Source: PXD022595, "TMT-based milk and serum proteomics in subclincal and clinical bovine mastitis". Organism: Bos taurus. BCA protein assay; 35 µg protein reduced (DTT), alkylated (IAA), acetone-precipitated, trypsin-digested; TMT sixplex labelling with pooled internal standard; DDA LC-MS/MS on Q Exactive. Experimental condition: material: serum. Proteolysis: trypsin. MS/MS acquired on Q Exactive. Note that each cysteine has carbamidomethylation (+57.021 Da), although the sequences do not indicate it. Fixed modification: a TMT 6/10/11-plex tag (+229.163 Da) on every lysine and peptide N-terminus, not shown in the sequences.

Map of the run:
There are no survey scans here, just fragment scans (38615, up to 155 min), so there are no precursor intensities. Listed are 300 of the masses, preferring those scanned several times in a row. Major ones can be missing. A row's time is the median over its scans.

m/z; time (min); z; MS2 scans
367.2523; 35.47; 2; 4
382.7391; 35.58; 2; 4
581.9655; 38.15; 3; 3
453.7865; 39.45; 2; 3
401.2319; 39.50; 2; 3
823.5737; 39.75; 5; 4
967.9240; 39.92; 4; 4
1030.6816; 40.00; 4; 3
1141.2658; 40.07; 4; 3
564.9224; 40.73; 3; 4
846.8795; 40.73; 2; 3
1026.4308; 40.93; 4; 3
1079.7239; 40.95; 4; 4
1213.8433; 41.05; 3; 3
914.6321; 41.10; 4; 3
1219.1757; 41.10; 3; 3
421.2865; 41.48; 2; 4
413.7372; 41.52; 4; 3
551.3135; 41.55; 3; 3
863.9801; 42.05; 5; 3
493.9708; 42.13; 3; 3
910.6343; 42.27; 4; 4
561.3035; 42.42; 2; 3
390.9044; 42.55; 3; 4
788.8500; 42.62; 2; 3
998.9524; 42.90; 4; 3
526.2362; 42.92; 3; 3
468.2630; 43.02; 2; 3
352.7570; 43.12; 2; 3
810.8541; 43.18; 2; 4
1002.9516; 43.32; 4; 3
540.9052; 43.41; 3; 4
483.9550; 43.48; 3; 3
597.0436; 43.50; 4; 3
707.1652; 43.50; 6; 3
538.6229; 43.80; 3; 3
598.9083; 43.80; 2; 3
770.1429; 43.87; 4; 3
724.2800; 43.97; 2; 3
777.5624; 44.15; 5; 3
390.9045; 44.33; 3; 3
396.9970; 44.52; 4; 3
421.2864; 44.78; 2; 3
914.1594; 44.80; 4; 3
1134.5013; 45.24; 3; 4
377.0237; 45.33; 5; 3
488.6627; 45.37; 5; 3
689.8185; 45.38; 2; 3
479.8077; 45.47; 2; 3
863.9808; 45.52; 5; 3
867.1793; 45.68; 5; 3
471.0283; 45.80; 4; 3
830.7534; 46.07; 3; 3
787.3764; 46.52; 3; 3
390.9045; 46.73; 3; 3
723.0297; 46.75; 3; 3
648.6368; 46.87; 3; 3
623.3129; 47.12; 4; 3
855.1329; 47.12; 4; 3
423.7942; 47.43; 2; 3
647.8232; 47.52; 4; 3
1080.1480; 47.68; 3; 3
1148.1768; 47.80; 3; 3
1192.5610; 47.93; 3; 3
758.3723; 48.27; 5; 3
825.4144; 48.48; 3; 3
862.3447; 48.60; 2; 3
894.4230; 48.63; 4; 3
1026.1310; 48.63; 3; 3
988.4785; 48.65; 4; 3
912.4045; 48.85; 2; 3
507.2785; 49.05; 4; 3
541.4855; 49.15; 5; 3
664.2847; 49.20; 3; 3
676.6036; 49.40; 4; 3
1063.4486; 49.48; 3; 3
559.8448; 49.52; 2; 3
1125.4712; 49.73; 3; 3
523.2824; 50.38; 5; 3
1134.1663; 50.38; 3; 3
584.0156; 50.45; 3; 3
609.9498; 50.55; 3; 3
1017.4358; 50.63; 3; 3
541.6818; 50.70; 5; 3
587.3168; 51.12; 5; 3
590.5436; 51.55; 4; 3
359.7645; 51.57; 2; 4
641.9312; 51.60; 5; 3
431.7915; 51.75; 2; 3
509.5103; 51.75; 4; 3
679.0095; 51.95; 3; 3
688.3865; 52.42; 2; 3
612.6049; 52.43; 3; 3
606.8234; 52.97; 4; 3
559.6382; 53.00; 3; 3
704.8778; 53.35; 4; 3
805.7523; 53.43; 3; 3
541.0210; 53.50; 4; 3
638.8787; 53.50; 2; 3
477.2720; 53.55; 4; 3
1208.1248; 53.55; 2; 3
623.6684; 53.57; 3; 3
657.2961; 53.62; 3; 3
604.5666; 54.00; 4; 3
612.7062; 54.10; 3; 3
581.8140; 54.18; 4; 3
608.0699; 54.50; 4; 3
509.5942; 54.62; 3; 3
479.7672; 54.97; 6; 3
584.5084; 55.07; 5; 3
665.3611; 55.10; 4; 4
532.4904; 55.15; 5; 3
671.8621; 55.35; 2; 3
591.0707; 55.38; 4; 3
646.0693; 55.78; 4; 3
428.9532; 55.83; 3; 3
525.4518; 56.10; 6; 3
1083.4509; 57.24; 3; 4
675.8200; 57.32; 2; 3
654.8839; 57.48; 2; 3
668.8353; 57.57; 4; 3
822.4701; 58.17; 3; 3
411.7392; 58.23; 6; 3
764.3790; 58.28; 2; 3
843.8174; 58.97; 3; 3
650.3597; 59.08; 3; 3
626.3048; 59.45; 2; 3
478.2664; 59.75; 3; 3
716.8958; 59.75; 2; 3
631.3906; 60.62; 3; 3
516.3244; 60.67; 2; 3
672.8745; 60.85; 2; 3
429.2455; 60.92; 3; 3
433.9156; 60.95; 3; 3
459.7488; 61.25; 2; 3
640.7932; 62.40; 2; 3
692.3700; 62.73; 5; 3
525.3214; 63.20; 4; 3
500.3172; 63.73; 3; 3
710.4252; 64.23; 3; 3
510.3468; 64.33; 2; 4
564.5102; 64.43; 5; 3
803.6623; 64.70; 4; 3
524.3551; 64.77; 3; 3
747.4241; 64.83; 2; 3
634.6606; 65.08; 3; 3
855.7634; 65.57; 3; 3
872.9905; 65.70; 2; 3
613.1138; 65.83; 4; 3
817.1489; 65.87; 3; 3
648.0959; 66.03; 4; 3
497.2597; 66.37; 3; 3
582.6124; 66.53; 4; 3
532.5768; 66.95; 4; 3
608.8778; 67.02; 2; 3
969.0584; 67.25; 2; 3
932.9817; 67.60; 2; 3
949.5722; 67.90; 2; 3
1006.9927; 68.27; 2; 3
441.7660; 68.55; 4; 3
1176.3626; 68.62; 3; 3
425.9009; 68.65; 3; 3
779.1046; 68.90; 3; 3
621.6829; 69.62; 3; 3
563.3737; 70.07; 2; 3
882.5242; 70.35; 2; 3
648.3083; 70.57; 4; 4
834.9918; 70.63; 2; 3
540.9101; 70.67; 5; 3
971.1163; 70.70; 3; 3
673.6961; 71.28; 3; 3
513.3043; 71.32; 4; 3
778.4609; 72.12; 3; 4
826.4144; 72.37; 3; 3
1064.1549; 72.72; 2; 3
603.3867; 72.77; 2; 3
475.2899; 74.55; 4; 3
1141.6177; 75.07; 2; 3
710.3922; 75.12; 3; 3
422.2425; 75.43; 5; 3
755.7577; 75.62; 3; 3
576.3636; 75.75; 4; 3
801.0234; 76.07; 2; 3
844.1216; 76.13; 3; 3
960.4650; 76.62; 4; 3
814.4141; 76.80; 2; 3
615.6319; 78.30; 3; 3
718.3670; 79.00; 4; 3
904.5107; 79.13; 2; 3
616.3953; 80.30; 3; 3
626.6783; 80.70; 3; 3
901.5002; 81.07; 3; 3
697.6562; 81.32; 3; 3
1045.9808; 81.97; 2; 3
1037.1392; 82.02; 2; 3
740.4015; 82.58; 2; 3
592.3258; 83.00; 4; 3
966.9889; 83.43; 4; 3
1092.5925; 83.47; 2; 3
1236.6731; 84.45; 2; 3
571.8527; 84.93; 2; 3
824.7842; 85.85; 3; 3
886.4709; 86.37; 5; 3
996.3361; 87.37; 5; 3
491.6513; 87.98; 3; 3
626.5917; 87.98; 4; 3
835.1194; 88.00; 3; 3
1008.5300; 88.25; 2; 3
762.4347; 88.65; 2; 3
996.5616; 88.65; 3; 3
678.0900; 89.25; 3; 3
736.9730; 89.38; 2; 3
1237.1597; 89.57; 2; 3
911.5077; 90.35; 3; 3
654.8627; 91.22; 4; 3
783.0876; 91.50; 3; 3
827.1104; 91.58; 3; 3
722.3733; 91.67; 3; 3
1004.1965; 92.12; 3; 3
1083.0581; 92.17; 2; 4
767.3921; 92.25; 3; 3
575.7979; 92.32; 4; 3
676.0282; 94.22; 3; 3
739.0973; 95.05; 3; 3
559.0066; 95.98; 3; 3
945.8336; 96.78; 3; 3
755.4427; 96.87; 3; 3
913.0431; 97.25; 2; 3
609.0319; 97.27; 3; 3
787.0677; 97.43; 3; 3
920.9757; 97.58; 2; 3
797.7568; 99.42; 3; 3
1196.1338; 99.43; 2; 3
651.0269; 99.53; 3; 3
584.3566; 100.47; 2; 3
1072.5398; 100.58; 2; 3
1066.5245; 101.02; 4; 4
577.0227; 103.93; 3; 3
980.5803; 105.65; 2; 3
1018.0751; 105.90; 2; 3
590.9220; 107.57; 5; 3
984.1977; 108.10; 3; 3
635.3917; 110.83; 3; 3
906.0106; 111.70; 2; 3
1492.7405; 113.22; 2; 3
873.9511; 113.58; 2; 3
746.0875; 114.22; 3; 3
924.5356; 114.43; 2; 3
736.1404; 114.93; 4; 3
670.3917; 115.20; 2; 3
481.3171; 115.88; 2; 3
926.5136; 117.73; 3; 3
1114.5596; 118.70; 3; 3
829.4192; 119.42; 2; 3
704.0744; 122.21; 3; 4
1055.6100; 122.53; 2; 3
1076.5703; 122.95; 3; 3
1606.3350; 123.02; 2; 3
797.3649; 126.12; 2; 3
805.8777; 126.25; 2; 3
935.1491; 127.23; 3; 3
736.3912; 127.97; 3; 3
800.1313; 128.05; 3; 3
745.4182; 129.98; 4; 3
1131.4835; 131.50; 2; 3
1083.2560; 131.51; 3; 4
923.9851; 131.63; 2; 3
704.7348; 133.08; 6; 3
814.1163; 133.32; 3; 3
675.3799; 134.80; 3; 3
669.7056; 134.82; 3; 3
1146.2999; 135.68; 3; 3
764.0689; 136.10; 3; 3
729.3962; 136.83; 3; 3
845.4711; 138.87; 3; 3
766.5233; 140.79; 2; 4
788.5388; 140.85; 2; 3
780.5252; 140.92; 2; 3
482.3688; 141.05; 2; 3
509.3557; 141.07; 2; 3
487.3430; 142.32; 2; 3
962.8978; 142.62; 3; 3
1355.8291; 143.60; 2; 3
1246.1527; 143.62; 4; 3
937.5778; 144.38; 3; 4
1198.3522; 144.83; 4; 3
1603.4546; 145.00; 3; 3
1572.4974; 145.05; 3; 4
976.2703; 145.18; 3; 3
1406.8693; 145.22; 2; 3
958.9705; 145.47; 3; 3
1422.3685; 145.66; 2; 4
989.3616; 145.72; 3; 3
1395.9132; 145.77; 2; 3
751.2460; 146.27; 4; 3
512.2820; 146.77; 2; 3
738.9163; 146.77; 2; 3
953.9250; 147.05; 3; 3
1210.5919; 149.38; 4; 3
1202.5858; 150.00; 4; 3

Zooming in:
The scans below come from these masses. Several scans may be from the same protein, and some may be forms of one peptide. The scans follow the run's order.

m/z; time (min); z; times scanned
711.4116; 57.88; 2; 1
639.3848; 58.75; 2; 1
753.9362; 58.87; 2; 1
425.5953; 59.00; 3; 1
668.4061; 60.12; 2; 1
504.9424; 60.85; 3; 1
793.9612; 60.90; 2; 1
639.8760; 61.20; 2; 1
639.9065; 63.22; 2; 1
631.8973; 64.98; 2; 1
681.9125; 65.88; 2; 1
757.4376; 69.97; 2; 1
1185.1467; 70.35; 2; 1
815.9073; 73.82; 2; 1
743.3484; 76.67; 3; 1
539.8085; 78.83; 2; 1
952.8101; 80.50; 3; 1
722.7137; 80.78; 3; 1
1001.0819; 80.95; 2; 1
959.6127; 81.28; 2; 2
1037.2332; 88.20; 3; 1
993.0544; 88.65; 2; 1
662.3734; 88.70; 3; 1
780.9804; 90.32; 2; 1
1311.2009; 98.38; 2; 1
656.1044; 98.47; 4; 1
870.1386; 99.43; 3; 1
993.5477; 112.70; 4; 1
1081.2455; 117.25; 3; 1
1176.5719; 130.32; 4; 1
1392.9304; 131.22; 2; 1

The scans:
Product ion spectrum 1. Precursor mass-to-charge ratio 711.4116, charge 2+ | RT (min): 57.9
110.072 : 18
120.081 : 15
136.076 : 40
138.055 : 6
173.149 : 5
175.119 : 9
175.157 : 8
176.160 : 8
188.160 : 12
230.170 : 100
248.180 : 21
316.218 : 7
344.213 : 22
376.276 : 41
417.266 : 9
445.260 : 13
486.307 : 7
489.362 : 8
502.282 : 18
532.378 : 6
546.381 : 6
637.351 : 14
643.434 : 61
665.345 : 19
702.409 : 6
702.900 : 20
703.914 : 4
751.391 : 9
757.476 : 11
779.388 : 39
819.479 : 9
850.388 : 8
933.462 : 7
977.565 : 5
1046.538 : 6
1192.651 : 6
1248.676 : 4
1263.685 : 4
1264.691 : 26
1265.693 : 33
Suggested sequence: NTGYNPGLK (prob. 99%)
From: a variant or close relative of Ig-like domain-containing protein (A5D7Q2)
Peaks accounted for:
- 136.076: immonium Y
- 230.170: tag ion
- 316.218: a1
- 344.213: b1
- 376.276: y1
- 417.266: a2
- 445.260: b2
- 489.362: y2
- 502.282: b3
- 546.381: y3
- 637.351: a4
- 643.434: y4
- 665.345: b4
- 702.409: precursor-H2O++
- 702.900: precursor-NH3++
- 751.391: a5
- 757.476: y5
- 779.388: b5
- 933.462: b7
- 977.565: y7
- 1046.538: b8

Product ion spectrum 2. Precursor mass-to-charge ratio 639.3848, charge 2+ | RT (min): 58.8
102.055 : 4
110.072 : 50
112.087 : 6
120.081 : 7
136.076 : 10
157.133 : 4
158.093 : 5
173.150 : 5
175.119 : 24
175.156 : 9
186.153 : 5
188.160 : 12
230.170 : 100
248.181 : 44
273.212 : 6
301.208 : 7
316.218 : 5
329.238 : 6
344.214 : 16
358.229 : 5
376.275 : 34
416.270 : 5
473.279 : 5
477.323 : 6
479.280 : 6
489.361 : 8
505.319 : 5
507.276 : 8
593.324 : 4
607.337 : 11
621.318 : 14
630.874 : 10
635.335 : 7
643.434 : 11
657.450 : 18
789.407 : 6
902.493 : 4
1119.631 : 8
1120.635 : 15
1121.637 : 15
Suggested sequence: AGYNPGLK (prob. 98%)
From: a variant or close relative of Ig-like domain-containing protein (A5D7Q2)
Peaks accounted for:
- 136.076: immonium Y
- 230.170: tag ion
- 273.212: a1
- 301.208: b1
- 358.229: b2
- 376.275: y1
- 489.361: y2
- 607.337: a4
- 630.874: precursor-NH3++
- 635.335: b4
- 643.434: y4
- 789.407: b6
- 902.493: b7

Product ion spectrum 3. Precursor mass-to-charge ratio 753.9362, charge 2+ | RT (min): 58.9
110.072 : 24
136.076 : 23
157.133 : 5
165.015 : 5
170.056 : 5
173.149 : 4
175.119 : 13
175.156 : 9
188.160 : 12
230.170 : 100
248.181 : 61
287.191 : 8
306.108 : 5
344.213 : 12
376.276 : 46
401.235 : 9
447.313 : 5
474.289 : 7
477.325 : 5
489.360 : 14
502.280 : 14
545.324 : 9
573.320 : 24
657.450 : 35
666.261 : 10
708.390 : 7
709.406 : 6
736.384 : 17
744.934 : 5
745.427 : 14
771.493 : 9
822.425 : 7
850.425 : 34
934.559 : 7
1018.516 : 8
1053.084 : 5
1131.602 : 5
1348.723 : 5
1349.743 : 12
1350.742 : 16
Suggested sequence: GNTAYNPALK (prob. 99%)
From: Ig-like domain-containing protein (A5D7Q2)
Peaks accounted for:
- 136.076: immonium Y
- 230.170: tag ion
- 287.191: b1
- 376.276: y1
- 401.235: b2
- 474.289: a3
- 489.360: y2
- 502.280: b3
- 545.324: a4
- 573.320: b4
- 657.450: y4
- 708.390: a5
- 736.384: b5
- 744.934: precursor-H2O++
- 745.427: precursor-NH3++
- 771.493: y5
- 822.425: a6
- 850.425: b6
- 934.559: y6
- 1018.516: b8
- 1131.602: b9

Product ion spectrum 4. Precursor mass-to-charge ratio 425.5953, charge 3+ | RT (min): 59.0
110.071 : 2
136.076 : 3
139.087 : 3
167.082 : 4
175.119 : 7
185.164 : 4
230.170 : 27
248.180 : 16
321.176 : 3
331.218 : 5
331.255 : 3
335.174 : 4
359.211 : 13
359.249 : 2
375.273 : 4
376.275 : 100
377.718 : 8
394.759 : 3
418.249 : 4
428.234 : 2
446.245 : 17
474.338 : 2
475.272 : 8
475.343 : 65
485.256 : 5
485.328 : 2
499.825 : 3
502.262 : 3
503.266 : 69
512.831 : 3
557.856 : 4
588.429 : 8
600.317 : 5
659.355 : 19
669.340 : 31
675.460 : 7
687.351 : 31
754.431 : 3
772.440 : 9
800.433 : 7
Suggested sequence: ESGPSLVK (prob. 99%)
From: Ig-like domain-containing protein (A5D7Q2)
Peaks accounted for:
- 230.170: tag ion
- 331.218: a1
- 359.211: b1
- 359.249: y1-NH3
- 376.275: y1
- 418.249: a2
- 428.234: b2-H2O
- 446.245: b2
- 475.272: a3
- 475.343: y2
- 485.256: b3-H2O
- 503.266: b3
- 588.429: y3
- 600.317: b4
- 659.355: a5
- 669.340: b5-H2O
- 675.460: y4
- 687.351: b5
- 772.440: a6
- 800.433: b6

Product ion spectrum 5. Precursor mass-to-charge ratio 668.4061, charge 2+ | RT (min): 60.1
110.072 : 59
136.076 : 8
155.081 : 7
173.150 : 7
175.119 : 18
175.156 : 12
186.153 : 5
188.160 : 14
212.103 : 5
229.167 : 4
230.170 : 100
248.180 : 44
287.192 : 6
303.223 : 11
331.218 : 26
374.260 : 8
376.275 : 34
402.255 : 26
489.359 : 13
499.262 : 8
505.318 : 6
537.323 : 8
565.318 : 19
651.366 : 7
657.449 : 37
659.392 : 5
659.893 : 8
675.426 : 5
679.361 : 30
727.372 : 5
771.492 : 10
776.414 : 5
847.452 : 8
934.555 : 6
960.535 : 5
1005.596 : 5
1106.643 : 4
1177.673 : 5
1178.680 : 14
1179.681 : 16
Against scan 3, this peptide measures about 171.06 Da lighter. The peaks in common include scan 3's y1, y2, y4, y5 and y6. Shifted by that mass: that scan's b3 to 331.218 (b1 here), b4 to 402.255 (b2 here), b5 to 565.318 (b3 here), b6 to 679.361 (b4 here), b8 to 847.452 (b6 here).
Suggested sequence: TAYNPALK (prob. 99%)
From: Ig-like domain-containing protein (A5D7Q2)
Peaks accounted for:
- 136.076: immonium Y
- 212.103: int. NP
- 230.170: tag ion
- 303.223: a1
- 331.218: b1
- 374.260: a2
- 376.275: y1
- 402.255: b2
- 489.359: y2
- 537.323: a3
- 565.318: b3
- 651.366: a4
- 657.449: y4
- 659.893: precursor-NH3++
- 679.361: b4
- 771.492: y5
- 776.414: b5
- 847.452: b6
- 934.555: y6
- 960.535: b7
- 1005.596: y7

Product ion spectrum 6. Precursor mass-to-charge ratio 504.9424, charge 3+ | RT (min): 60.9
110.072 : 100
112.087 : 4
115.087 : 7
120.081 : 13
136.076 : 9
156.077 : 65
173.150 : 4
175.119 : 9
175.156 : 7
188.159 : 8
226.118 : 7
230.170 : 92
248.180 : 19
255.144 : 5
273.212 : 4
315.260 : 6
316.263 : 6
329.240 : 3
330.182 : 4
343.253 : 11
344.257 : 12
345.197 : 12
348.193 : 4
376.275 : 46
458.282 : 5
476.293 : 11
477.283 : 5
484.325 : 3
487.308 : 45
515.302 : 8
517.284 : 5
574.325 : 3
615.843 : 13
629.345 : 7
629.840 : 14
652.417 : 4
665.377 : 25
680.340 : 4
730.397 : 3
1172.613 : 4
Suggested sequence: DLGNTFRPQVH (prob. 99%)
From: Ig-like domain-containing protein (A5D7Q2)
Peaks accounted for:
- 110.072: immonium H
- 112.087: immonium R-NH3
- 120.081: immonium F
- 156.077: y1
- 226.118: int. PQ
- 230.170: tag ion
- 255.144: y2
- 345.197: b1
- 458.282: b2
- 487.308: a3
- 515.302: b3
- 517.284: b7++
- 629.345: b4
- 629.840: b9++
- 730.397: b5

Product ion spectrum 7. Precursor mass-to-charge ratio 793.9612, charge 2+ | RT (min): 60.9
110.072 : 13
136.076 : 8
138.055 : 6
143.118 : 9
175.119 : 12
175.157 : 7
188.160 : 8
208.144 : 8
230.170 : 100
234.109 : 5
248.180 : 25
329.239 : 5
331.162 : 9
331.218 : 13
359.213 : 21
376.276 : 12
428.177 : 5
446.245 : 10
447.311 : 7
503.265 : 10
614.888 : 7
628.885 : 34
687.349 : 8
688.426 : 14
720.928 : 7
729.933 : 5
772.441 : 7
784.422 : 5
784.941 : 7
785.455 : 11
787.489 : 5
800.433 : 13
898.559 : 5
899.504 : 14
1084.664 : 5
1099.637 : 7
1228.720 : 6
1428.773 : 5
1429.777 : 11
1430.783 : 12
Relative to scan 4, this peptide measures about 312.14 Da heavier. The peaks in common include scan 4's b1, b2, b3, b5 and b6. Shifted by that mass: scan 4's y1 to 688.426 (y4 here), y2 to 787.489 (y5 here).
Suggested sequence: ESGPSLVKPSQ (prob. 99%)
From: Ig-like domain-containing protein (A5D7Q2)
Peaks accounted for:
- 230.170: tag ion
- 234.109: y2
- 331.162: y3
- 331.218: a1
- 359.213: b1
- 446.245: b2
- 503.265: b3
- 628.885: b8++
- 687.349: b5
- 688.426: y4
- 720.928: b10++
- 772.441: a6
- 785.455: precursor-NH3++
- 787.489: y5
- 800.433: b6
- 899.504: b7
- 1084.664: y8
- 1228.720: y10

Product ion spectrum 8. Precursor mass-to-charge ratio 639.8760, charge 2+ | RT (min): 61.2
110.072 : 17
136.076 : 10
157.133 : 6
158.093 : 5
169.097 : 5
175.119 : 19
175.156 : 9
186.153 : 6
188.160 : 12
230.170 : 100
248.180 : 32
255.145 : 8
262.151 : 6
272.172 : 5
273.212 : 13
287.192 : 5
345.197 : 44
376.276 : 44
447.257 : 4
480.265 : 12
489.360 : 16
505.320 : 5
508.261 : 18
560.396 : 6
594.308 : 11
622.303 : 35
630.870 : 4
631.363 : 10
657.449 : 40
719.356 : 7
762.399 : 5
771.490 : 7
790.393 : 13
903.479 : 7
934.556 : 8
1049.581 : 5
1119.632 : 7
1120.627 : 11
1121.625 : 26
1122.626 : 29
Suggested sequence: DYNPALK (prob. 99%)
From: a variant or close relative of Ig-like domain-containing protein (A5D7Q2)
Peaks accounted for:
- 136.076: immonium Y
- 169.097: int. PA
- 230.170: tag ion
- 345.197: b1
- 376.276: y1
- 480.265: a2
- 489.360: y2
- 508.261: b2
- 560.396: y3
- 594.308: a3
- 622.303: b3
- 630.870: precursor-H2O++
- 631.363: precursor-NH3++
- 657.449: y4
- 719.356: b4
- 762.399: a5
- 771.490: y5
- 790.393: b5
- 903.479: b6
- 934.556: y6

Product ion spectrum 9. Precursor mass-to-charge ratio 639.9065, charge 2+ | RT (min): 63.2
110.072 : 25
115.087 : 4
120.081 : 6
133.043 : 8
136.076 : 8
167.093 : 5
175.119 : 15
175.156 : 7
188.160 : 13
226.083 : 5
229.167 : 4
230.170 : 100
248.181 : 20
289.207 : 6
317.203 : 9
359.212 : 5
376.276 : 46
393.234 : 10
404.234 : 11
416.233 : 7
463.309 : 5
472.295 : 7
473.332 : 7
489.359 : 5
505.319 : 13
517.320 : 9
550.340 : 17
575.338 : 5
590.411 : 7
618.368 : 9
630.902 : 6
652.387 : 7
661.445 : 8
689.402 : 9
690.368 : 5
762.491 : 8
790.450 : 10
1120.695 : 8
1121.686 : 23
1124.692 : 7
Suggested sequence: SSLTATIK (prob. 99%)
From: Ig-like domain-containing protein (A5D7Q2)
Peaks accounted for:
- 230.170: tag ion
- 289.207: a1
- 317.203: b1
- 376.276: y1
- 404.234: b2
- 489.359: y2
- 517.320: b3
- 590.411: y3
- 618.368: b4
- 630.902: precursor-H2O++
- 661.445: y4
- 689.402: b5
- 762.491: y5
- 790.450: b6

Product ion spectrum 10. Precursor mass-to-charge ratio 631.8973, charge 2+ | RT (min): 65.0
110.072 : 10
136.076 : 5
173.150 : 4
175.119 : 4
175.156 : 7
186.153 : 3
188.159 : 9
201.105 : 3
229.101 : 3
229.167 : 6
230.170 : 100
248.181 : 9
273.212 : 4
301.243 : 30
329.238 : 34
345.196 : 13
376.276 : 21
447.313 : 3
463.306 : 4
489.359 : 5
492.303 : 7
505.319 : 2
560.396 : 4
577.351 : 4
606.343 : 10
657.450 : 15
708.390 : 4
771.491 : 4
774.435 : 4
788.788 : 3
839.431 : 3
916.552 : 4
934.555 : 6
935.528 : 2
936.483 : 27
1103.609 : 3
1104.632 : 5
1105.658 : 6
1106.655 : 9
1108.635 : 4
Suggested sequence: VYNPALK (prob. 99%)
From: a variant or close relative of Ig-like domain-containing protein (A5D7Q2)
Peaks accounted for:
- 136.076: immonium Y
- 230.170: tag ion
- 301.243: a1
- 329.238: b1
- 376.276: y1
- 489.359: y2
- 492.303: b2
- 560.396: y3
- 606.343: b3
- 657.450: y4
- 771.491: y5
- 774.435: b5
- 934.555: y6

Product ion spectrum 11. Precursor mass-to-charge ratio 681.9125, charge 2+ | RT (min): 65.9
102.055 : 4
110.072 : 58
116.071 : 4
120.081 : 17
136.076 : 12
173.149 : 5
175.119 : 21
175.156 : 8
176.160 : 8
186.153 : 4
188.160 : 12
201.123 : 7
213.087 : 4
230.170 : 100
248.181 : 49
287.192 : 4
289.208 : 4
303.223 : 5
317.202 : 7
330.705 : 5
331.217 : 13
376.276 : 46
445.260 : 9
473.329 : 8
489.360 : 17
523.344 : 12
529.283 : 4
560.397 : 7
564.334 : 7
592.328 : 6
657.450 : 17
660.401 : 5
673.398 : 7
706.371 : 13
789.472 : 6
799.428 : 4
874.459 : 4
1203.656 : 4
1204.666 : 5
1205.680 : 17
Suggested sequence: GSAFNPALK (prob. 99%)
From: a variant or close relative of Ig-like domain-containing protein (A5D7Q2)
Peaks accounted for:
- 120.081: immonium F
- 230.170: tag ion
- 287.192: b1
- 376.276: y1
- 445.260: b3
- 489.360: y2
- 560.397: y3
- 564.334: a4
- 592.328: b4
- 657.450: y4
- 673.398: precursor-NH3++
- 706.371: b5
- 874.459: b7

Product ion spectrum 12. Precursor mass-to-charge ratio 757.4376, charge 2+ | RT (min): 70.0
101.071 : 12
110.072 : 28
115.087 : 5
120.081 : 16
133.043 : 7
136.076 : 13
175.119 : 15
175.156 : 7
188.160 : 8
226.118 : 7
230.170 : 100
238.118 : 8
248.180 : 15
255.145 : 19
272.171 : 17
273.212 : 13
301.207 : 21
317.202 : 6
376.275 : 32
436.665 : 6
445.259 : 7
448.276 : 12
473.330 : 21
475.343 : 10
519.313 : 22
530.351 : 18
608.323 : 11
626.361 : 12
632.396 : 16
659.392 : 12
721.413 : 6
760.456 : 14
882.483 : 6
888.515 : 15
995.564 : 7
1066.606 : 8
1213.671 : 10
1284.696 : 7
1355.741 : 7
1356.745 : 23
Suggested sequence: AFALQQPASVPR (prob. 99%)
From: Insulin-like growth factor-binding protein complex acid labile subunit (IGFALS, A0AAA9TBM6)
Peaks accounted for:
- 101.071: immonium Q
- 120.081: immonium F
- 175.119: y1
- 230.170: tag ion
- 255.145: y2-NH3
- 272.171: y2
- 273.212: a1
- 301.207: b1
- 448.276: b2
- 519.313: b3
- 626.361: y6
- 632.396: b4
- 760.456: b5
- 882.483: y8
- 888.515: b6
- 995.564: y9
- 1066.606: y10
- 1213.671: y11

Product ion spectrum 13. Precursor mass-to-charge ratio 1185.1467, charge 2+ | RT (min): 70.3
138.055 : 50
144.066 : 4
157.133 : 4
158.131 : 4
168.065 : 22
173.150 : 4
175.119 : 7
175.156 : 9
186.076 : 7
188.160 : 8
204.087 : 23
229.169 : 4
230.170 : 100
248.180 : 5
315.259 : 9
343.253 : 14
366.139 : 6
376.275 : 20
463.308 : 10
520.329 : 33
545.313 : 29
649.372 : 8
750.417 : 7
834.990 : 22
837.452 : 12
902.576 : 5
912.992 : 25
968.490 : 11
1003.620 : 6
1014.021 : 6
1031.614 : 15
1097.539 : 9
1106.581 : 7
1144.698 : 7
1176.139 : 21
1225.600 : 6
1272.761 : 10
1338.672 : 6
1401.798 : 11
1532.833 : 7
Suggested sequence: ISDKELQEMSTEGSK (prob. 99%)
From: Clusterin (CLU, P17697)
Peaks accounted for:
- 230.170: tag ion
- 315.259: a1
- 343.253: b1
- 376.275: y1
- 463.308: y2
- 520.329: y3
- 545.313: b3
- 649.372: y4
- 750.417: y5
- 837.452: y6
- 902.576: b4
- 912.992: y12++
- 968.490: y7
- 1003.620: a5
- 1014.021: y14++
- 1031.614: b5
- 1097.539: y8
- 1144.698: b6
- 1176.139: precursor-H2O++
- 1225.600: y9
- 1272.761: b7
- 1338.672: y10
- 1401.798: b8
- 1532.833: b9

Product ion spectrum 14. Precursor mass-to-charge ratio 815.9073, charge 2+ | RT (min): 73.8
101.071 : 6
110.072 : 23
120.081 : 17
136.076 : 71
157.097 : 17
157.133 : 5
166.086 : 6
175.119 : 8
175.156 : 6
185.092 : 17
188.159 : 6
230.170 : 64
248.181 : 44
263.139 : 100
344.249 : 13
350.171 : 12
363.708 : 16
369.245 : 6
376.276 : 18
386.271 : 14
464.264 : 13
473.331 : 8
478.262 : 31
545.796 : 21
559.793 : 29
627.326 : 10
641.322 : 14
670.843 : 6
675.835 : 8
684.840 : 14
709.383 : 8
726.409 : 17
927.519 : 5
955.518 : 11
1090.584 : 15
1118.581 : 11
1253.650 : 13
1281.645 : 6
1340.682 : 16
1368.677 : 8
Suggested sequence: RPQDTQYYSPF (prob. 99%)
From: Clusterin (CLU, P17697)
Peaks accounted for:
- 101.071: immonium Q
- 120.081: immonium F
- 136.076: immonium Y
- 157.097: int. SP-CO
- 166.086: y1
- 185.092: int. SP
- 230.170: tag ion
- 263.139: y2
- 350.171: y3
- 386.271: b1
- 478.262: b6++
- 559.793: b7++
- 641.322: b8++
- 675.835: b9-H2O++
- 684.840: b9++
- 709.383: b4-NH3
- 726.409: b4
- 927.519: a6
- 955.518: b6
- 1090.584: a7
- 1118.581: b7
- 1253.650: a8
- 1281.645: b8
- 1340.682: a9
- 1368.677: b9

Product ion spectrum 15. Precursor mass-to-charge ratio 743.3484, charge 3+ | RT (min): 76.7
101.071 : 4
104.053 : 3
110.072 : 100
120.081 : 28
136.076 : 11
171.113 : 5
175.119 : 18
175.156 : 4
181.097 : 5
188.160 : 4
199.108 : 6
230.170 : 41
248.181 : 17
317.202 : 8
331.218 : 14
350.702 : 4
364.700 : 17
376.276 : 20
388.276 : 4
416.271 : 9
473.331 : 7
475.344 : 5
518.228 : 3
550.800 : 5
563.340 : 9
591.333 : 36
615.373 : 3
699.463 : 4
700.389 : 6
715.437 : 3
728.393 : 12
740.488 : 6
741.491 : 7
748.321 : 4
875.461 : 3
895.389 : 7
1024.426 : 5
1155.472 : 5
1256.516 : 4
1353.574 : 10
Suggested sequence: TPYHFPTMEFTENNDR (prob. 99%)
From: Clusterin (CLU, P17697)
Peaks accounted for:
- 104.053: immonium M
- 110.072: immonium H
- 120.081: immonium F
- 136.076: immonium Y
- 171.113: int. PT-CO
- 175.119: y1
- 181.097: int. PT-H2O
- 199.108: int. PT
- 230.170: tag ion
- 331.218: b1
- 364.700: b4++
- 518.228: y4
- 563.340: a3
- 591.333: b3
- 728.393: b4
- 748.321: y6
- 875.461: b5
- 895.389: y7
- 1024.426: y8
- 1155.472: y9
- 1256.516: y10
- 1353.574: y11

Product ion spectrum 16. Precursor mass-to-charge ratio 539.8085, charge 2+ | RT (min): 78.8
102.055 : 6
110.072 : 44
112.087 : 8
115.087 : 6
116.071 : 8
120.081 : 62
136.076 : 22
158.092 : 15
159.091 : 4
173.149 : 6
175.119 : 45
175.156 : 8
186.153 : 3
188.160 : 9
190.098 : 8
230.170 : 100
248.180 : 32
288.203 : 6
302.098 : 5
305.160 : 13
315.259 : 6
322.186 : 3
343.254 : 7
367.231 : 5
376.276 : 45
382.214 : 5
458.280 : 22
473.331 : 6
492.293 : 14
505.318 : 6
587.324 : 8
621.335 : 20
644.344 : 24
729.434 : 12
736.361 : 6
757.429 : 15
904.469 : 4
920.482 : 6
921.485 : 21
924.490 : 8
Suggested sequence: LDEGLFR (prob. 99%)
From: Insulin-like growth factor-binding protein complex acid labile subunit (IGFALS, A0AAA9TBM6)
Peaks accounted for:
- 102.055: immonium E
- 112.087: immonium R-NH3
- 120.081: immonium F
- 158.092: y1-NH3
- 175.119: y1
- 230.170: tag ion
- 302.098: int. DEG
- 305.160: y2-NH3
- 315.259: a1
- 322.186: y2
- 343.254: b1
- 458.280: b2
- 492.293: y4
- 587.324: b3
- 621.335: y5
- 644.344: b4
- 729.434: a5
- 736.361: y6
- 757.429: b5

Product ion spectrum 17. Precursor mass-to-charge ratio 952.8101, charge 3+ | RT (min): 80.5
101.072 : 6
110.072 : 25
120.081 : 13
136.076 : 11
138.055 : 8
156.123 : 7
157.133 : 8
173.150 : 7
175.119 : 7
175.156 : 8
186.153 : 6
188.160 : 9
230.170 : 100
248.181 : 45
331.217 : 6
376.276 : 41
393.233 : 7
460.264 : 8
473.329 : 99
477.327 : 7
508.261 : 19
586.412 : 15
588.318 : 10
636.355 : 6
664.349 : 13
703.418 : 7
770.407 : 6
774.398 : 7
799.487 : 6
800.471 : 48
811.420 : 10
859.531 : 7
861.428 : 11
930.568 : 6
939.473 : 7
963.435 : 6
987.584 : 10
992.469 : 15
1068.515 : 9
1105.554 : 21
Suggested sequence: SQ[Deamidated]VSLSLSSVTSEDTATYYCAK (prob. 25%) or SQVSLSLSSVTTDDTATYYCAK selected as M+1 (prob. 15%) or SQVSLSLSSVTSEDTATYYCAK selected as M+1 (prob. 15%) or other (prob. 45%)
From: a variant or close relative of Ig-like domain-containing protein (A5D7Q2), if the peptide is right
Fragments explained for the first candidate:
- 136.076: immonium Y
- 230.170: tag ion
- 376.276: y1
- 770.407: y4
- 1105.554: y7

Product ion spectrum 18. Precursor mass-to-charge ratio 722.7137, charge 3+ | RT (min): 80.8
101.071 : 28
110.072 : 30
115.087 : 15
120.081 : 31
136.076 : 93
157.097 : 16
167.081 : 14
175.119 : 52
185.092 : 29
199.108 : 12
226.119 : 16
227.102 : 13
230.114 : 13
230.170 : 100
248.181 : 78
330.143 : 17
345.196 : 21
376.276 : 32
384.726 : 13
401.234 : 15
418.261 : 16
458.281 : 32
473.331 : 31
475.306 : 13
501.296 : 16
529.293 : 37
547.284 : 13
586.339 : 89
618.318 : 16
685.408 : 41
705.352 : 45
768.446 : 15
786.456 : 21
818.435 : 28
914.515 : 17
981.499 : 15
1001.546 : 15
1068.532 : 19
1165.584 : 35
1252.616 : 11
Suggested sequence: DLQM[Oxidation]IQSLSSLSASLGDR (prob. 90%)
From: Immunoglobulin V-set domain-containing protein (A0A3Q1MHM9)
Peaks accounted for:
- 101.071: immonium Q
- 175.119: y1
- 230.170: tag ion
- 330.143: y3-NH3
- 345.196: b1
- 458.281: b2
- 547.284: y5
- 586.339: b3
- 618.318: y6
- 705.352: y7
- 818.435: y8

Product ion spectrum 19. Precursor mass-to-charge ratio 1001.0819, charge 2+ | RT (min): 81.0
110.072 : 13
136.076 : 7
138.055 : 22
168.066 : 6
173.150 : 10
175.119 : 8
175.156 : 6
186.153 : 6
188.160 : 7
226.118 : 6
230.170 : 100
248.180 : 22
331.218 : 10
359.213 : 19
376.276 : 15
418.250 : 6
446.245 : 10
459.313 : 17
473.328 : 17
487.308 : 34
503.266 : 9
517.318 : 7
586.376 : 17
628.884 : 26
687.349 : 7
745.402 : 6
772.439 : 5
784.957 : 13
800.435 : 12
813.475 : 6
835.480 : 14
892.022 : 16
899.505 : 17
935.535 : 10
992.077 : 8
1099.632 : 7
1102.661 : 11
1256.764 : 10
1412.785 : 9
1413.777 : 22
Against scan 7, the neutral mass is about 414.24 Da heavier. Recurring here: that scan's b1, b2, b3, b5, b6, b7 and b8++. Moved by the same mass: scan 7's y3 to 745.402 (y7 here), y4 to 1102.661 (y8 here).
Suggested sequence: ESGPSLVKPSQTLSL (prob. 99%)
From: Ig-like domain-containing protein (A5D7Q2)
Peaks accounted for:
- 230.170: tag ion
- 331.218: a1
- 359.213: b1
- 418.250: a2
- 446.245: b2
- 503.266: b3
- 628.884: b8++
- 687.349: b5
- 745.402: y7
- 772.439: a6
- 784.957: b11++
- 800.435: b6
- 813.475: y14-NH3++
- 835.480: b12++
- 892.022: b13++
- 899.505: b7
- 935.535: b14++
- 992.077: precursor-H2O++
- 1102.661: y8
- 1256.764: b8

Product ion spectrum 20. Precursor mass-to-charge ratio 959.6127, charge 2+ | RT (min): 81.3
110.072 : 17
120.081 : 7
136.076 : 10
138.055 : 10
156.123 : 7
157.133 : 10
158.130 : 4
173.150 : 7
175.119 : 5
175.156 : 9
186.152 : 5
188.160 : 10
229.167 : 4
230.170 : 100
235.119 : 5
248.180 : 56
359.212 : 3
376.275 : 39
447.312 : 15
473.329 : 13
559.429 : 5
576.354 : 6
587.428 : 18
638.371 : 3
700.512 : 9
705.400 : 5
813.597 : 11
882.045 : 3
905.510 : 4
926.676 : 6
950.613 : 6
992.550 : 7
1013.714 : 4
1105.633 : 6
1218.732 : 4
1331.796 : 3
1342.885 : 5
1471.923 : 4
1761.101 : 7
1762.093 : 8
Suggested sequence: KLLLSSLEEAK (prob. 99%)
From: Clusterin (CLU, P17697)
Peaks accounted for:
- 230.170: tag ion
- 376.275: y1
- 447.312: y2
- 559.429: a1
- 576.354: y3
- 587.428: b1
- 700.512: b2
- 705.400: y4
- 813.597: b3
- 905.510: y6
- 926.676: b4
- 950.613: precursor-H2O++
- 992.550: y7
- 1013.714: b5
- 1105.633: y8
- 1218.732: y9
- 1331.796: y10
- 1342.885: b8
- 1471.923: b9

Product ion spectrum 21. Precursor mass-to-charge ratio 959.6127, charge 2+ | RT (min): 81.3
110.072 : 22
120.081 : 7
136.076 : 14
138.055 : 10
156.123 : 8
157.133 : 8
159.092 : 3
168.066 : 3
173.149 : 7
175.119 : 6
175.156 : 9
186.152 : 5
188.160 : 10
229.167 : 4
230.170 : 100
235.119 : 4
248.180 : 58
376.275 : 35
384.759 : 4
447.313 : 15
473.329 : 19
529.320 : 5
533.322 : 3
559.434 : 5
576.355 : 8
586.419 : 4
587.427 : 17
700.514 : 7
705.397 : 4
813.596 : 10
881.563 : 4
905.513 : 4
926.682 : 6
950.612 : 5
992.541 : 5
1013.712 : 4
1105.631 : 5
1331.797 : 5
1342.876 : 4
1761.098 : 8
The same precursor as scan 20 and at about the same time. Shared peaks include scan 20's y1, y2, y3, y4, y6, y7, y8 and y10.
Suggested sequence: KLLLSSLEEAK (prob. 99%)
From: Clusterin (CLU, P17697)
Peaks accounted for:
- 230.170: tag ion
- 376.275: y1
- 447.313: y2
- 559.434: a1
- 576.355: y3
- 587.427: b1
- 700.514: b2
- 705.397: y4
- 813.596: b3
- 905.513: y6
- 926.682: b4
- 950.612: precursor-H2O++
- 992.541: y7
- 1013.712: b5
- 1105.631: y8
- 1331.797: y10
- 1342.876: b8

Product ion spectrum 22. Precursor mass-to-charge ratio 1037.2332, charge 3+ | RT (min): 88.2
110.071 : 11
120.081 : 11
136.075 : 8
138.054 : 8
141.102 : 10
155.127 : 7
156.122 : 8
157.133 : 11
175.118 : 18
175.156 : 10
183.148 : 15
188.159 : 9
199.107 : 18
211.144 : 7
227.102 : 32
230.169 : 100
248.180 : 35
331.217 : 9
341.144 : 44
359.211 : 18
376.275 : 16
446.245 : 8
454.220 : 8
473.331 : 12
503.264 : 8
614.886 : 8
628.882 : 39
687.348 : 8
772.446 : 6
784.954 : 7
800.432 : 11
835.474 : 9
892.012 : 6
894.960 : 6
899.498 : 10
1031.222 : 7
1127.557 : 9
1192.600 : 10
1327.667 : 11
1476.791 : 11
Compared with scan 19, this peptide measures about 1108.53 Da heavier. Shared peaks include scan 19's b3, b5, b6, b7, b8++, b11++, b12++ and b13++.
Suggested sequence: ESGPSLVKPSQTLSLTCTVSGFSLR (prob. 99%)
From: a variant or close relative of Ig-like domain-containing protein (A5D7Q2)
Peaks accounted for:
- 120.081: immonium F
- 175.118: y1
- 230.169: tag ion
- 331.217: a1
- 359.211: b1
- 446.245: b2
- 503.264: b3
- 628.882: b8++
- 687.348: b5
- 784.954: b11++
- 800.432: b6
- 835.474: b12++
- 892.012: b13++
- 899.498: b7
- 1031.222: precursor-H2O+++
- 1127.557: y10
- 1327.667: y12

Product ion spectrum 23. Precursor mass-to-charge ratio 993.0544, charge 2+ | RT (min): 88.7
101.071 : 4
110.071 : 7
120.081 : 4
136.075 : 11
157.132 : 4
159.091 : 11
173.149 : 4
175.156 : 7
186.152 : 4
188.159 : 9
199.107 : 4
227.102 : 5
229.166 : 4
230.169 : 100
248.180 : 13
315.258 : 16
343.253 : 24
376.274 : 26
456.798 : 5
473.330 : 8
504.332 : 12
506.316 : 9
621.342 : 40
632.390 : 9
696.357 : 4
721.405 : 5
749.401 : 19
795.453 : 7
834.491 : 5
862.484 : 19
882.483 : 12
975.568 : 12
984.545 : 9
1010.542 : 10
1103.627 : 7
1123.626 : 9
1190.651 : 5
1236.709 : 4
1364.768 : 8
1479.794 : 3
Suggested sequence: LYDQLLQSYQQK (prob. 99%)
From: Clusterin (CLU, P17697)
Peaks accounted for:
- 101.071: immonium Q
- 136.075: immonium Y
- 230.169: tag ion
- 315.258: a1
- 343.253: b1
- 376.274: y1
- 504.332: y2
- 506.316: b2
- 621.342: b3
- 632.390: y3
- 721.405: a4
- 749.401: b4
- 795.453: y4
- 834.491: a5
- 862.484: b5
- 882.483: y5
- 975.568: b6
- 984.545: precursor-NH3++
- 1010.542: y6
- 1103.627: b7
- 1123.626: y7
- 1190.651: b8
- 1236.709: y8
- 1364.768: y9
- 1479.794: y10

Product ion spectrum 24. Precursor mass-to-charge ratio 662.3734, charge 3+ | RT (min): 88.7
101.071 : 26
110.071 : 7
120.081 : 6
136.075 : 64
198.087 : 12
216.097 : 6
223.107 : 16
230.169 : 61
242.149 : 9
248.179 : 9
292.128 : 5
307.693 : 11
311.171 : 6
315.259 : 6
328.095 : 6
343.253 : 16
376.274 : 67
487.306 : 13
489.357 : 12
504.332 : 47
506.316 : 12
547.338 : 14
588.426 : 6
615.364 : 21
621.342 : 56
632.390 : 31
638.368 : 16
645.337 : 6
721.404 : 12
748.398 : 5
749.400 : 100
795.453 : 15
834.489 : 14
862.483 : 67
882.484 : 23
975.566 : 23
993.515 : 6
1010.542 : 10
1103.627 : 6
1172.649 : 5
The same neutral mass as scan 23, in a different charge state and at about the same time. Recurring here: that scan's b6, b7, y1, y2, y3, y4, y5 and y6.
Suggested sequence: LYDQLLQSYQQK (prob. 99%)
From: Clusterin (CLU, P17697)
Peaks accounted for:
- 101.071: immonium Q
- 136.075: immonium Y
- 198.087: int. QS-H2O
- 216.097: int. QS
- 230.169: tag ion
- 242.149: int. QL
- 292.128: int. YQ
- 315.259: a1
- 343.253: b1
- 376.274: y1
- 487.306: y2-NH3
- 504.332: y2
- 506.316: b2
- 615.364: y3-NH3
- 621.342: b3
- 632.390: y3
- 721.404: a4
- 749.400: b4
- 795.453: y4
- 834.489: a5
- 862.483: b5
- 882.484: y5
- 975.566: b6
- 993.515: y6-NH3
- 1010.542: y6
- 1103.627: b7
- 1172.649: b8-H2O

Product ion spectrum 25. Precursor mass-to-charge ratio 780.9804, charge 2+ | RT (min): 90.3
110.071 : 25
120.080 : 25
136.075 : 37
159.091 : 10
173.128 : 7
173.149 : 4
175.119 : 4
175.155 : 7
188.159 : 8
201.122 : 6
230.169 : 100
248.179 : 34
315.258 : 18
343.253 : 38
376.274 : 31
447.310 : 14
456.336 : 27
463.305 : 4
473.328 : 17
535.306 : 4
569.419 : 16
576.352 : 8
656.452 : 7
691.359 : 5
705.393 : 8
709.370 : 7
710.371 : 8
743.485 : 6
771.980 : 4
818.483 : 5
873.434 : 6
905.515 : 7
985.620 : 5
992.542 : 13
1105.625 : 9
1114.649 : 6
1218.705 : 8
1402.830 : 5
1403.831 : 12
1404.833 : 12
Against scan 20, this peptide measures about 357.26 Da lighter. Recurring here: scan 20's y1, y2, y3, y4, y6, y7, y8 and y9. Shifted by that mass: that scan's b2 to 343.253 (b1 here), b3 to 456.336 (b2 here), b4 to 569.419 (b3 here), b5 to 656.452 (b4 here), b9 to 1114.649 (b8 here).
Suggested sequence: LLLSSLEEAK (prob. 90%)
From: Clusterin (CLU, P17697)
Peaks accounted for:
- 230.169: tag ion
- 315.258: a1
- 343.253: b1
- 376.274: y1
- 447.310: y2
- 456.336: b2
- 569.419: b3
- 576.352: y3
- 656.452: b4
- 705.393: y4
- 743.485: b5
- 771.980: precursor-H2O++
- 818.483: y5
- 905.515: y6
- 992.542: y7
- 1105.625: y8
- 1114.649: b8
- 1218.705: y9

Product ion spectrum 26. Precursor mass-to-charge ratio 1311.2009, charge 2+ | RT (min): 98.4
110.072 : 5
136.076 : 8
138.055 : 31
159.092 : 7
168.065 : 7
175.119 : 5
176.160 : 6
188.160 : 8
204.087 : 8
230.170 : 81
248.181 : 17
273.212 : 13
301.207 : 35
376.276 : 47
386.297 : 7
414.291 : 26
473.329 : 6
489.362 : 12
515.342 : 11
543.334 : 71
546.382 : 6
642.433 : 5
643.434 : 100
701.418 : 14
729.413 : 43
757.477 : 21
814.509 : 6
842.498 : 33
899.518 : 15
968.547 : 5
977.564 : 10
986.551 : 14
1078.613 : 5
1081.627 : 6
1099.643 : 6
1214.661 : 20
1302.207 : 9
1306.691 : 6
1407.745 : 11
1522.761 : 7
Compared with scan 1, the neutral mass is about 1199.58 Da heavier. The peaks in common include that scan's y1, y2, y3, y4, y5 and y7.
Suggested sequence: ALEWLGSIDTGGNTGYNPGLK (prob. 99%)
From: a variant or close relative of Ig-like domain-containing protein (A5D7Q2)
Peaks accounted for:
- 136.076: immonium Y
- 159.092: immonium W
- 230.170: tag ion
- 273.212: a1
- 301.207: b1
- 376.276: y1
- 386.297: a2
- 414.291: b2
- 489.362: y2
- 515.342: a3
- 543.334: b3
- 546.382: y3
- 643.434: y4
- 701.418: a4
- 729.413: b4
- 757.477: y5
- 842.498: b5
- 899.518: b6
- 968.547: b7-H2O
- 977.564: y7
- 986.551: b7
- 1078.613: y8
- 1081.627: b8-H2O
- 1099.643: b8
- 1214.661: b9
- 1302.207: precursor-H2O++
- 1306.691: y11
- 1407.745: y12
- 1522.761: y13

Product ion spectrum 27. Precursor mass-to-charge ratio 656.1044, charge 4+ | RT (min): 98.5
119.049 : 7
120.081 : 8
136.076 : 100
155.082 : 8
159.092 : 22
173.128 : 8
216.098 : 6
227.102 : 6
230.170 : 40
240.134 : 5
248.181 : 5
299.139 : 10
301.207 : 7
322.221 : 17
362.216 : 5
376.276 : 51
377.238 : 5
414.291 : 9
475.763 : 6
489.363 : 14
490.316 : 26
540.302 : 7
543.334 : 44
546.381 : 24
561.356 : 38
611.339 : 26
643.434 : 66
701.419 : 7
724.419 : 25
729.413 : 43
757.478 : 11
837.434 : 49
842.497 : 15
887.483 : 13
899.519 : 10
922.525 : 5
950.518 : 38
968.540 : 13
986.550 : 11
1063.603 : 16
Same neutral mass as scan 26, in a different charge state and at about the same time. Recurring here: that scan's b5, b6, b7, y1, y2, y3, y4 and y5.
Suggested sequence: ALEWLGSIDTGGNTGYNPGLK (prob. 99%)
From: a variant or close relative of Ig-like domain-containing protein (A5D7Q2)
Peaks accounted for:
- 136.076: immonium Y
- 155.082: int. PG
- 159.092: immonium W
- 216.098: int. NT
- 230.170: tag ion
- 301.207: b1
- 322.221: y4++
- 376.276: y1
- 414.291: b2
- 489.363: y2
- 543.334: b3
- 546.381: y3
- 643.434: y4
- 701.419: a4
- 729.413: b4
- 757.478: y5
- 842.497: b5
- 899.519: b6
- 968.540: b7-H2O
- 986.550: b7

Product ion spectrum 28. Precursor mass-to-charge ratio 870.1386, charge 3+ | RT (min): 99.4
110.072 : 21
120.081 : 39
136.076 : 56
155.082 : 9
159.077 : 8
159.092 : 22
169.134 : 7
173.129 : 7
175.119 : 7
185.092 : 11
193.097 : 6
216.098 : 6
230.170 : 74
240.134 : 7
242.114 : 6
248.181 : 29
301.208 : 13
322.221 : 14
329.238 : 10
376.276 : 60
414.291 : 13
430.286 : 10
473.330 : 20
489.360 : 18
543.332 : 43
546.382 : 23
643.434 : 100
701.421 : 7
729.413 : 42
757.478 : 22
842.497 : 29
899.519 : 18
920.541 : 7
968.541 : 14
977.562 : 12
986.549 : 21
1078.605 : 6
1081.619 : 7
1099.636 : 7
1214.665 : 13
Suggested sequence: ALEWLGSIDTGGTTGYNPGLK (prob. 90%) or ALEWLGSIDTGGNSGYNPGLK selected as M+1 (prob. 5%)
Different peptides fit this precursor.
From: a variant or close relative of Ig-like domain-containing protein (A5D7Q2)
Fragments explained for the first candidate:
- 136.076: immonium Y
- 155.082: int. PG
- 159.077: int. TG
- 159.092: immonium W
- 216.098: int. TGG
- 230.170: tag ion
- 301.208: b1
- 322.221: y4++
- 376.276: y1
- 414.291: b2
- 489.360: y2
- 543.332: b3
- 546.382: y3
- 643.434: y4
- 701.421: a4
- 729.413: b4
- 757.478: y5
- 842.497: b5
- 899.519: b6
- 920.541: y6
- 968.541: b7-H2O
- 977.562: y7
- 986.549: b7
- 1078.605: y8
- 1081.619: b8-H2O
- 1099.636: b8
- 1214.665: b9

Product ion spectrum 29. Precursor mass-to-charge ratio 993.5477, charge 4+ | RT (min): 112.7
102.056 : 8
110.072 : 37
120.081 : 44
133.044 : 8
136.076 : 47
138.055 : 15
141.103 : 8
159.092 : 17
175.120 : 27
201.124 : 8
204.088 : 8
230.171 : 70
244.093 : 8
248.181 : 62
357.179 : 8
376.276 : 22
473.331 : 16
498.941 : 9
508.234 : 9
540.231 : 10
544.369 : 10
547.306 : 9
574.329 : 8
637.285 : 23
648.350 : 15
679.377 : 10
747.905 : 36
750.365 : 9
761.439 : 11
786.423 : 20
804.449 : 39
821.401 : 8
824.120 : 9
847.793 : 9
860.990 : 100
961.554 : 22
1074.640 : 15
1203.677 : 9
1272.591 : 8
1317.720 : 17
Suggested sequence: DLGNTFRPQVHLLPPPSEELALNELVTLTCLVR (prob. 90%)
From: Ig-like domain-containing protein (A5D7Q2)
Peaks accounted for:
- 102.056: immonium E
- 110.072: immonium H
- 120.081: immonium F
- 133.044: immonium C(cam)
- 175.120: y1
- 201.124: int. VT
- 230.171: tag ion
- 244.093: int. NE
- 357.179: int. LNE
- 498.941: b11+++
- 540.231: int. PPSEE
- 547.306: y4
- 574.329: b13+++
- 637.285: int. PPPSEE
- 648.350: y5
- 679.377: b10++
- 747.905: b11++
- 761.439: y6
- 786.423: b19+++
- 804.449: b12++
- 824.120: b20+++
- 847.793: b21+++
- 860.990: b13++
- 961.554: y8
- 1074.640: y9
- 1203.677: y10
- 1317.720: y11

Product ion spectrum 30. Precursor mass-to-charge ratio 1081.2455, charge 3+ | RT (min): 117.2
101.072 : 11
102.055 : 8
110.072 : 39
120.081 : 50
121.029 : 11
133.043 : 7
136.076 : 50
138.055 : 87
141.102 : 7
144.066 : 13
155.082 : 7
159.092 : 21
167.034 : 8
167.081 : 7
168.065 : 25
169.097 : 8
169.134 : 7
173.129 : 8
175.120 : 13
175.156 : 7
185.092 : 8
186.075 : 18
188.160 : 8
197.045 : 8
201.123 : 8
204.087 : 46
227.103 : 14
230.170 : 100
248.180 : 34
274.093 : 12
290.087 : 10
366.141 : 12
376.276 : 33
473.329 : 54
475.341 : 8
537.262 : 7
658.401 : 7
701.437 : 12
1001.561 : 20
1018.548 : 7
Suggested sequence: N[Deamidated]FPAVLAGSLYTM[Oxidation]SSQLTLPASLCPK (prob. 35%) or other (prob. 65%)
From: Ig-like domain-containing protein (A5D7Q2), if the peptide is right
Peaks accounted for:
- 101.072: immonium Q
- 120.081: immonium F
- 133.043: immonium C(cam)
- 136.076: immonium Y
- 230.170: tag ion
- 376.276: y1
- 473.329: y2
- 1001.561: y7

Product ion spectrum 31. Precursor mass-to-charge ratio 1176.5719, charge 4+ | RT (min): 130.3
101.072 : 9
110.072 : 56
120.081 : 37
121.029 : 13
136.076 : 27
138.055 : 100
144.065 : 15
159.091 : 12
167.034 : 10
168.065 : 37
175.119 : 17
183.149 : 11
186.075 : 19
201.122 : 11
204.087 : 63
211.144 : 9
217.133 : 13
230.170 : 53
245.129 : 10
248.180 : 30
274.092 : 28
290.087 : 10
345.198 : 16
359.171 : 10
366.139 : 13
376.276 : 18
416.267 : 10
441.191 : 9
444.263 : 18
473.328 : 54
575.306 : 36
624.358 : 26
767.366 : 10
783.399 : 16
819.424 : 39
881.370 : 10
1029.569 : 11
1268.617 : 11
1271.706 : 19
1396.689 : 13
Suggested sequence: N[Deamidated]VMPFPLLEPFNFHDVFQPFYDMIHQAQQAMDAHLQR selected as M+1 (prob. 90%)
From: Clusterin (CLU, P17697)
Peaks accounted for:
- 101.072: immonium Q
- 110.072: immonium H
- 120.081: immonium F
- 136.076: immonium Y
- 175.119: y1
- 230.170: tag ion
- 345.198: b1
- 359.171: int. PFN
- 416.267: y3
- 444.263: b2
- 575.306: b3
- 624.358: y5
- 767.366: y13++
- 819.424: b5
- 1029.569: b7
- 1268.617: y11
- 1271.706: b9
- 1396.689: y12

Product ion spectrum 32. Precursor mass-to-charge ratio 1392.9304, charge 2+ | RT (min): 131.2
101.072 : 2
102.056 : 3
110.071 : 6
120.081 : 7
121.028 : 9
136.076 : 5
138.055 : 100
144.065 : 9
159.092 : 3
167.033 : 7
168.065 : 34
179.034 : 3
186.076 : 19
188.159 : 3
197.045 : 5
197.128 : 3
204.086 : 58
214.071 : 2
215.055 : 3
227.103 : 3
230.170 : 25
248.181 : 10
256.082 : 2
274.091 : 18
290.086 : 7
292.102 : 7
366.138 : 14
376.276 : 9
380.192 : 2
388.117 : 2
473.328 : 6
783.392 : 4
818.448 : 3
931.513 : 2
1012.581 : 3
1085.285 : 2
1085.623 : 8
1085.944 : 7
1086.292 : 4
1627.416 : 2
Suggested sequence: none found

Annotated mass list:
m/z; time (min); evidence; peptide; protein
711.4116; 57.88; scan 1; NTGYNPGLK; a variant or close relative of Ig-like domain-containing protein (A5D7Q2)
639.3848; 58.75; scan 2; AGYNPGLK; a variant or close relative of Ig-like domain-containing protein (A5D7Q2)
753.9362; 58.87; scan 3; GNTAYNPALK; Ig-like domain-containing protein (A5D7Q2)
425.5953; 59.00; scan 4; ESGPSLVK; Ig-like domain-containing protein (A5D7Q2)
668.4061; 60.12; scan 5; TAYNPALK; Ig-like domain-containing protein (A5D7Q2)
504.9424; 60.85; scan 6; DLGNTFRPQVH; Ig-like domain-containing protein (A5D7Q2)
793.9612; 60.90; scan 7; ESGPSLVKPSQ; Ig-like domain-containing protein (A5D7Q2)
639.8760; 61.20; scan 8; DYNPALK; a variant or close relative of Ig-like domain-containing protein (A5D7Q2)
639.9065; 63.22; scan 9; SSLTATIK; Ig-like domain-containing protein (A5D7Q2)
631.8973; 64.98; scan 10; VYNPALK; a variant or close relative of Ig-like domain-containing protein (A5D7Q2)
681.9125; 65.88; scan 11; GSAFNPALK; a variant or close relative of Ig-like domain-containing protein (A5D7Q2)
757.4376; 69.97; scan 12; AFALQQPASVPR; IGFALS
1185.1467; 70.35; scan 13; ISDKELQEMSTEGSK; CLU
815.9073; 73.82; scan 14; RPQDTQYYSPF; CLU
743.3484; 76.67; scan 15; TPYHFPTMEFTENNDR; CLU
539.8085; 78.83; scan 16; LDEGLFR; IGFALS
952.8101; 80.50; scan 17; SQ[Deamidated]VSLSLSSVTSEDTATYYCAK (only a guess); a variant or close relative of Ig-like domain-containing protein (A5D7Q2), if the peptide is right
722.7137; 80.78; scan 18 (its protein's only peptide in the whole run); DLQM[Oxidation]IQSLSSLSASLGDR; Immunoglobulin V-set domain-containing protein (A0A3Q1MHM9) (rests on one peptide)
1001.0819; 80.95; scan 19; ESGPSLVKPSQTLSL; Ig-like domain-containing protein (A5D7Q2)
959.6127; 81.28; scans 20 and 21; KLLLSSLEEAK; CLU
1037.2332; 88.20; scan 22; ESGPSLVKPSQTLSLTCTVSGFSLR; a variant or close relative of Ig-like domain-containing protein (A5D7Q2)
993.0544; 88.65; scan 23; LYDQLLQSYQQK; CLU
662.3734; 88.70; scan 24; LYDQLLQSYQQK; CLU
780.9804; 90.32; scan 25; LLLSSLEEAK; CLU
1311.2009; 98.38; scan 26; ALEWLGSIDTGGNTGYNPGLK; a variant or close relative of Ig-like domain-containing protein (A5D7Q2)
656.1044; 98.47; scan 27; ALEWLGSIDTGGNTGYNPGLK; a variant or close relative of Ig-like domain-containing protein (A5D7Q2)
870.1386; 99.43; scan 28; ALEWLGSIDTGGTTGYNPGLK; a variant or close relative of Ig-like domain-containing protein (A5D7Q2)
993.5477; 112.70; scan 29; DLGNTFRPQVHLLPPPSEELALNELVTLTCLVR; Ig-like domain-containing protein (A5D7Q2)
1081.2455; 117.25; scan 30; N[Deamidated]FPAVLAGSLYTM[Oxidation]SSQLTLPASLCPK (only a guess); Ig-like domain-containing protein (A5D7Q2), if the peptide is right
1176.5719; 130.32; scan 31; N[Deamidated]VMPFPLLEPFNFHDVFQPFYDMIHQAQQAMDAHLQR selected as M+1; CLU
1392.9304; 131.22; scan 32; no label; -

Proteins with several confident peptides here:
- Scans 1, 2, 3, 4, 5, 6, 7, 8, 9, 10, 11, 19, 22, 26, 27, 28 and 29: 16 peptides of Ig-like domain-containing protein (A5D7Q2) or of its close relatives. Scans 17 and 30 may belong here too.
- Scans 12 and 16: 2 peptides of Insulin-like growth factor-binding protein complex acid labile subunit (IGFALS, A0AAA9TBM6). These scans cover residues 250-256 and 638-649 of its 695 residues.
- Scans 13, 14, 15, 20, 21, 23, 24, 25 and 31: 7 peptides of Clusterin (CLU, P17697). These scans cover residues 20-34, 62-72, 193-203, 222-274 and 332-343 of its 439 residues.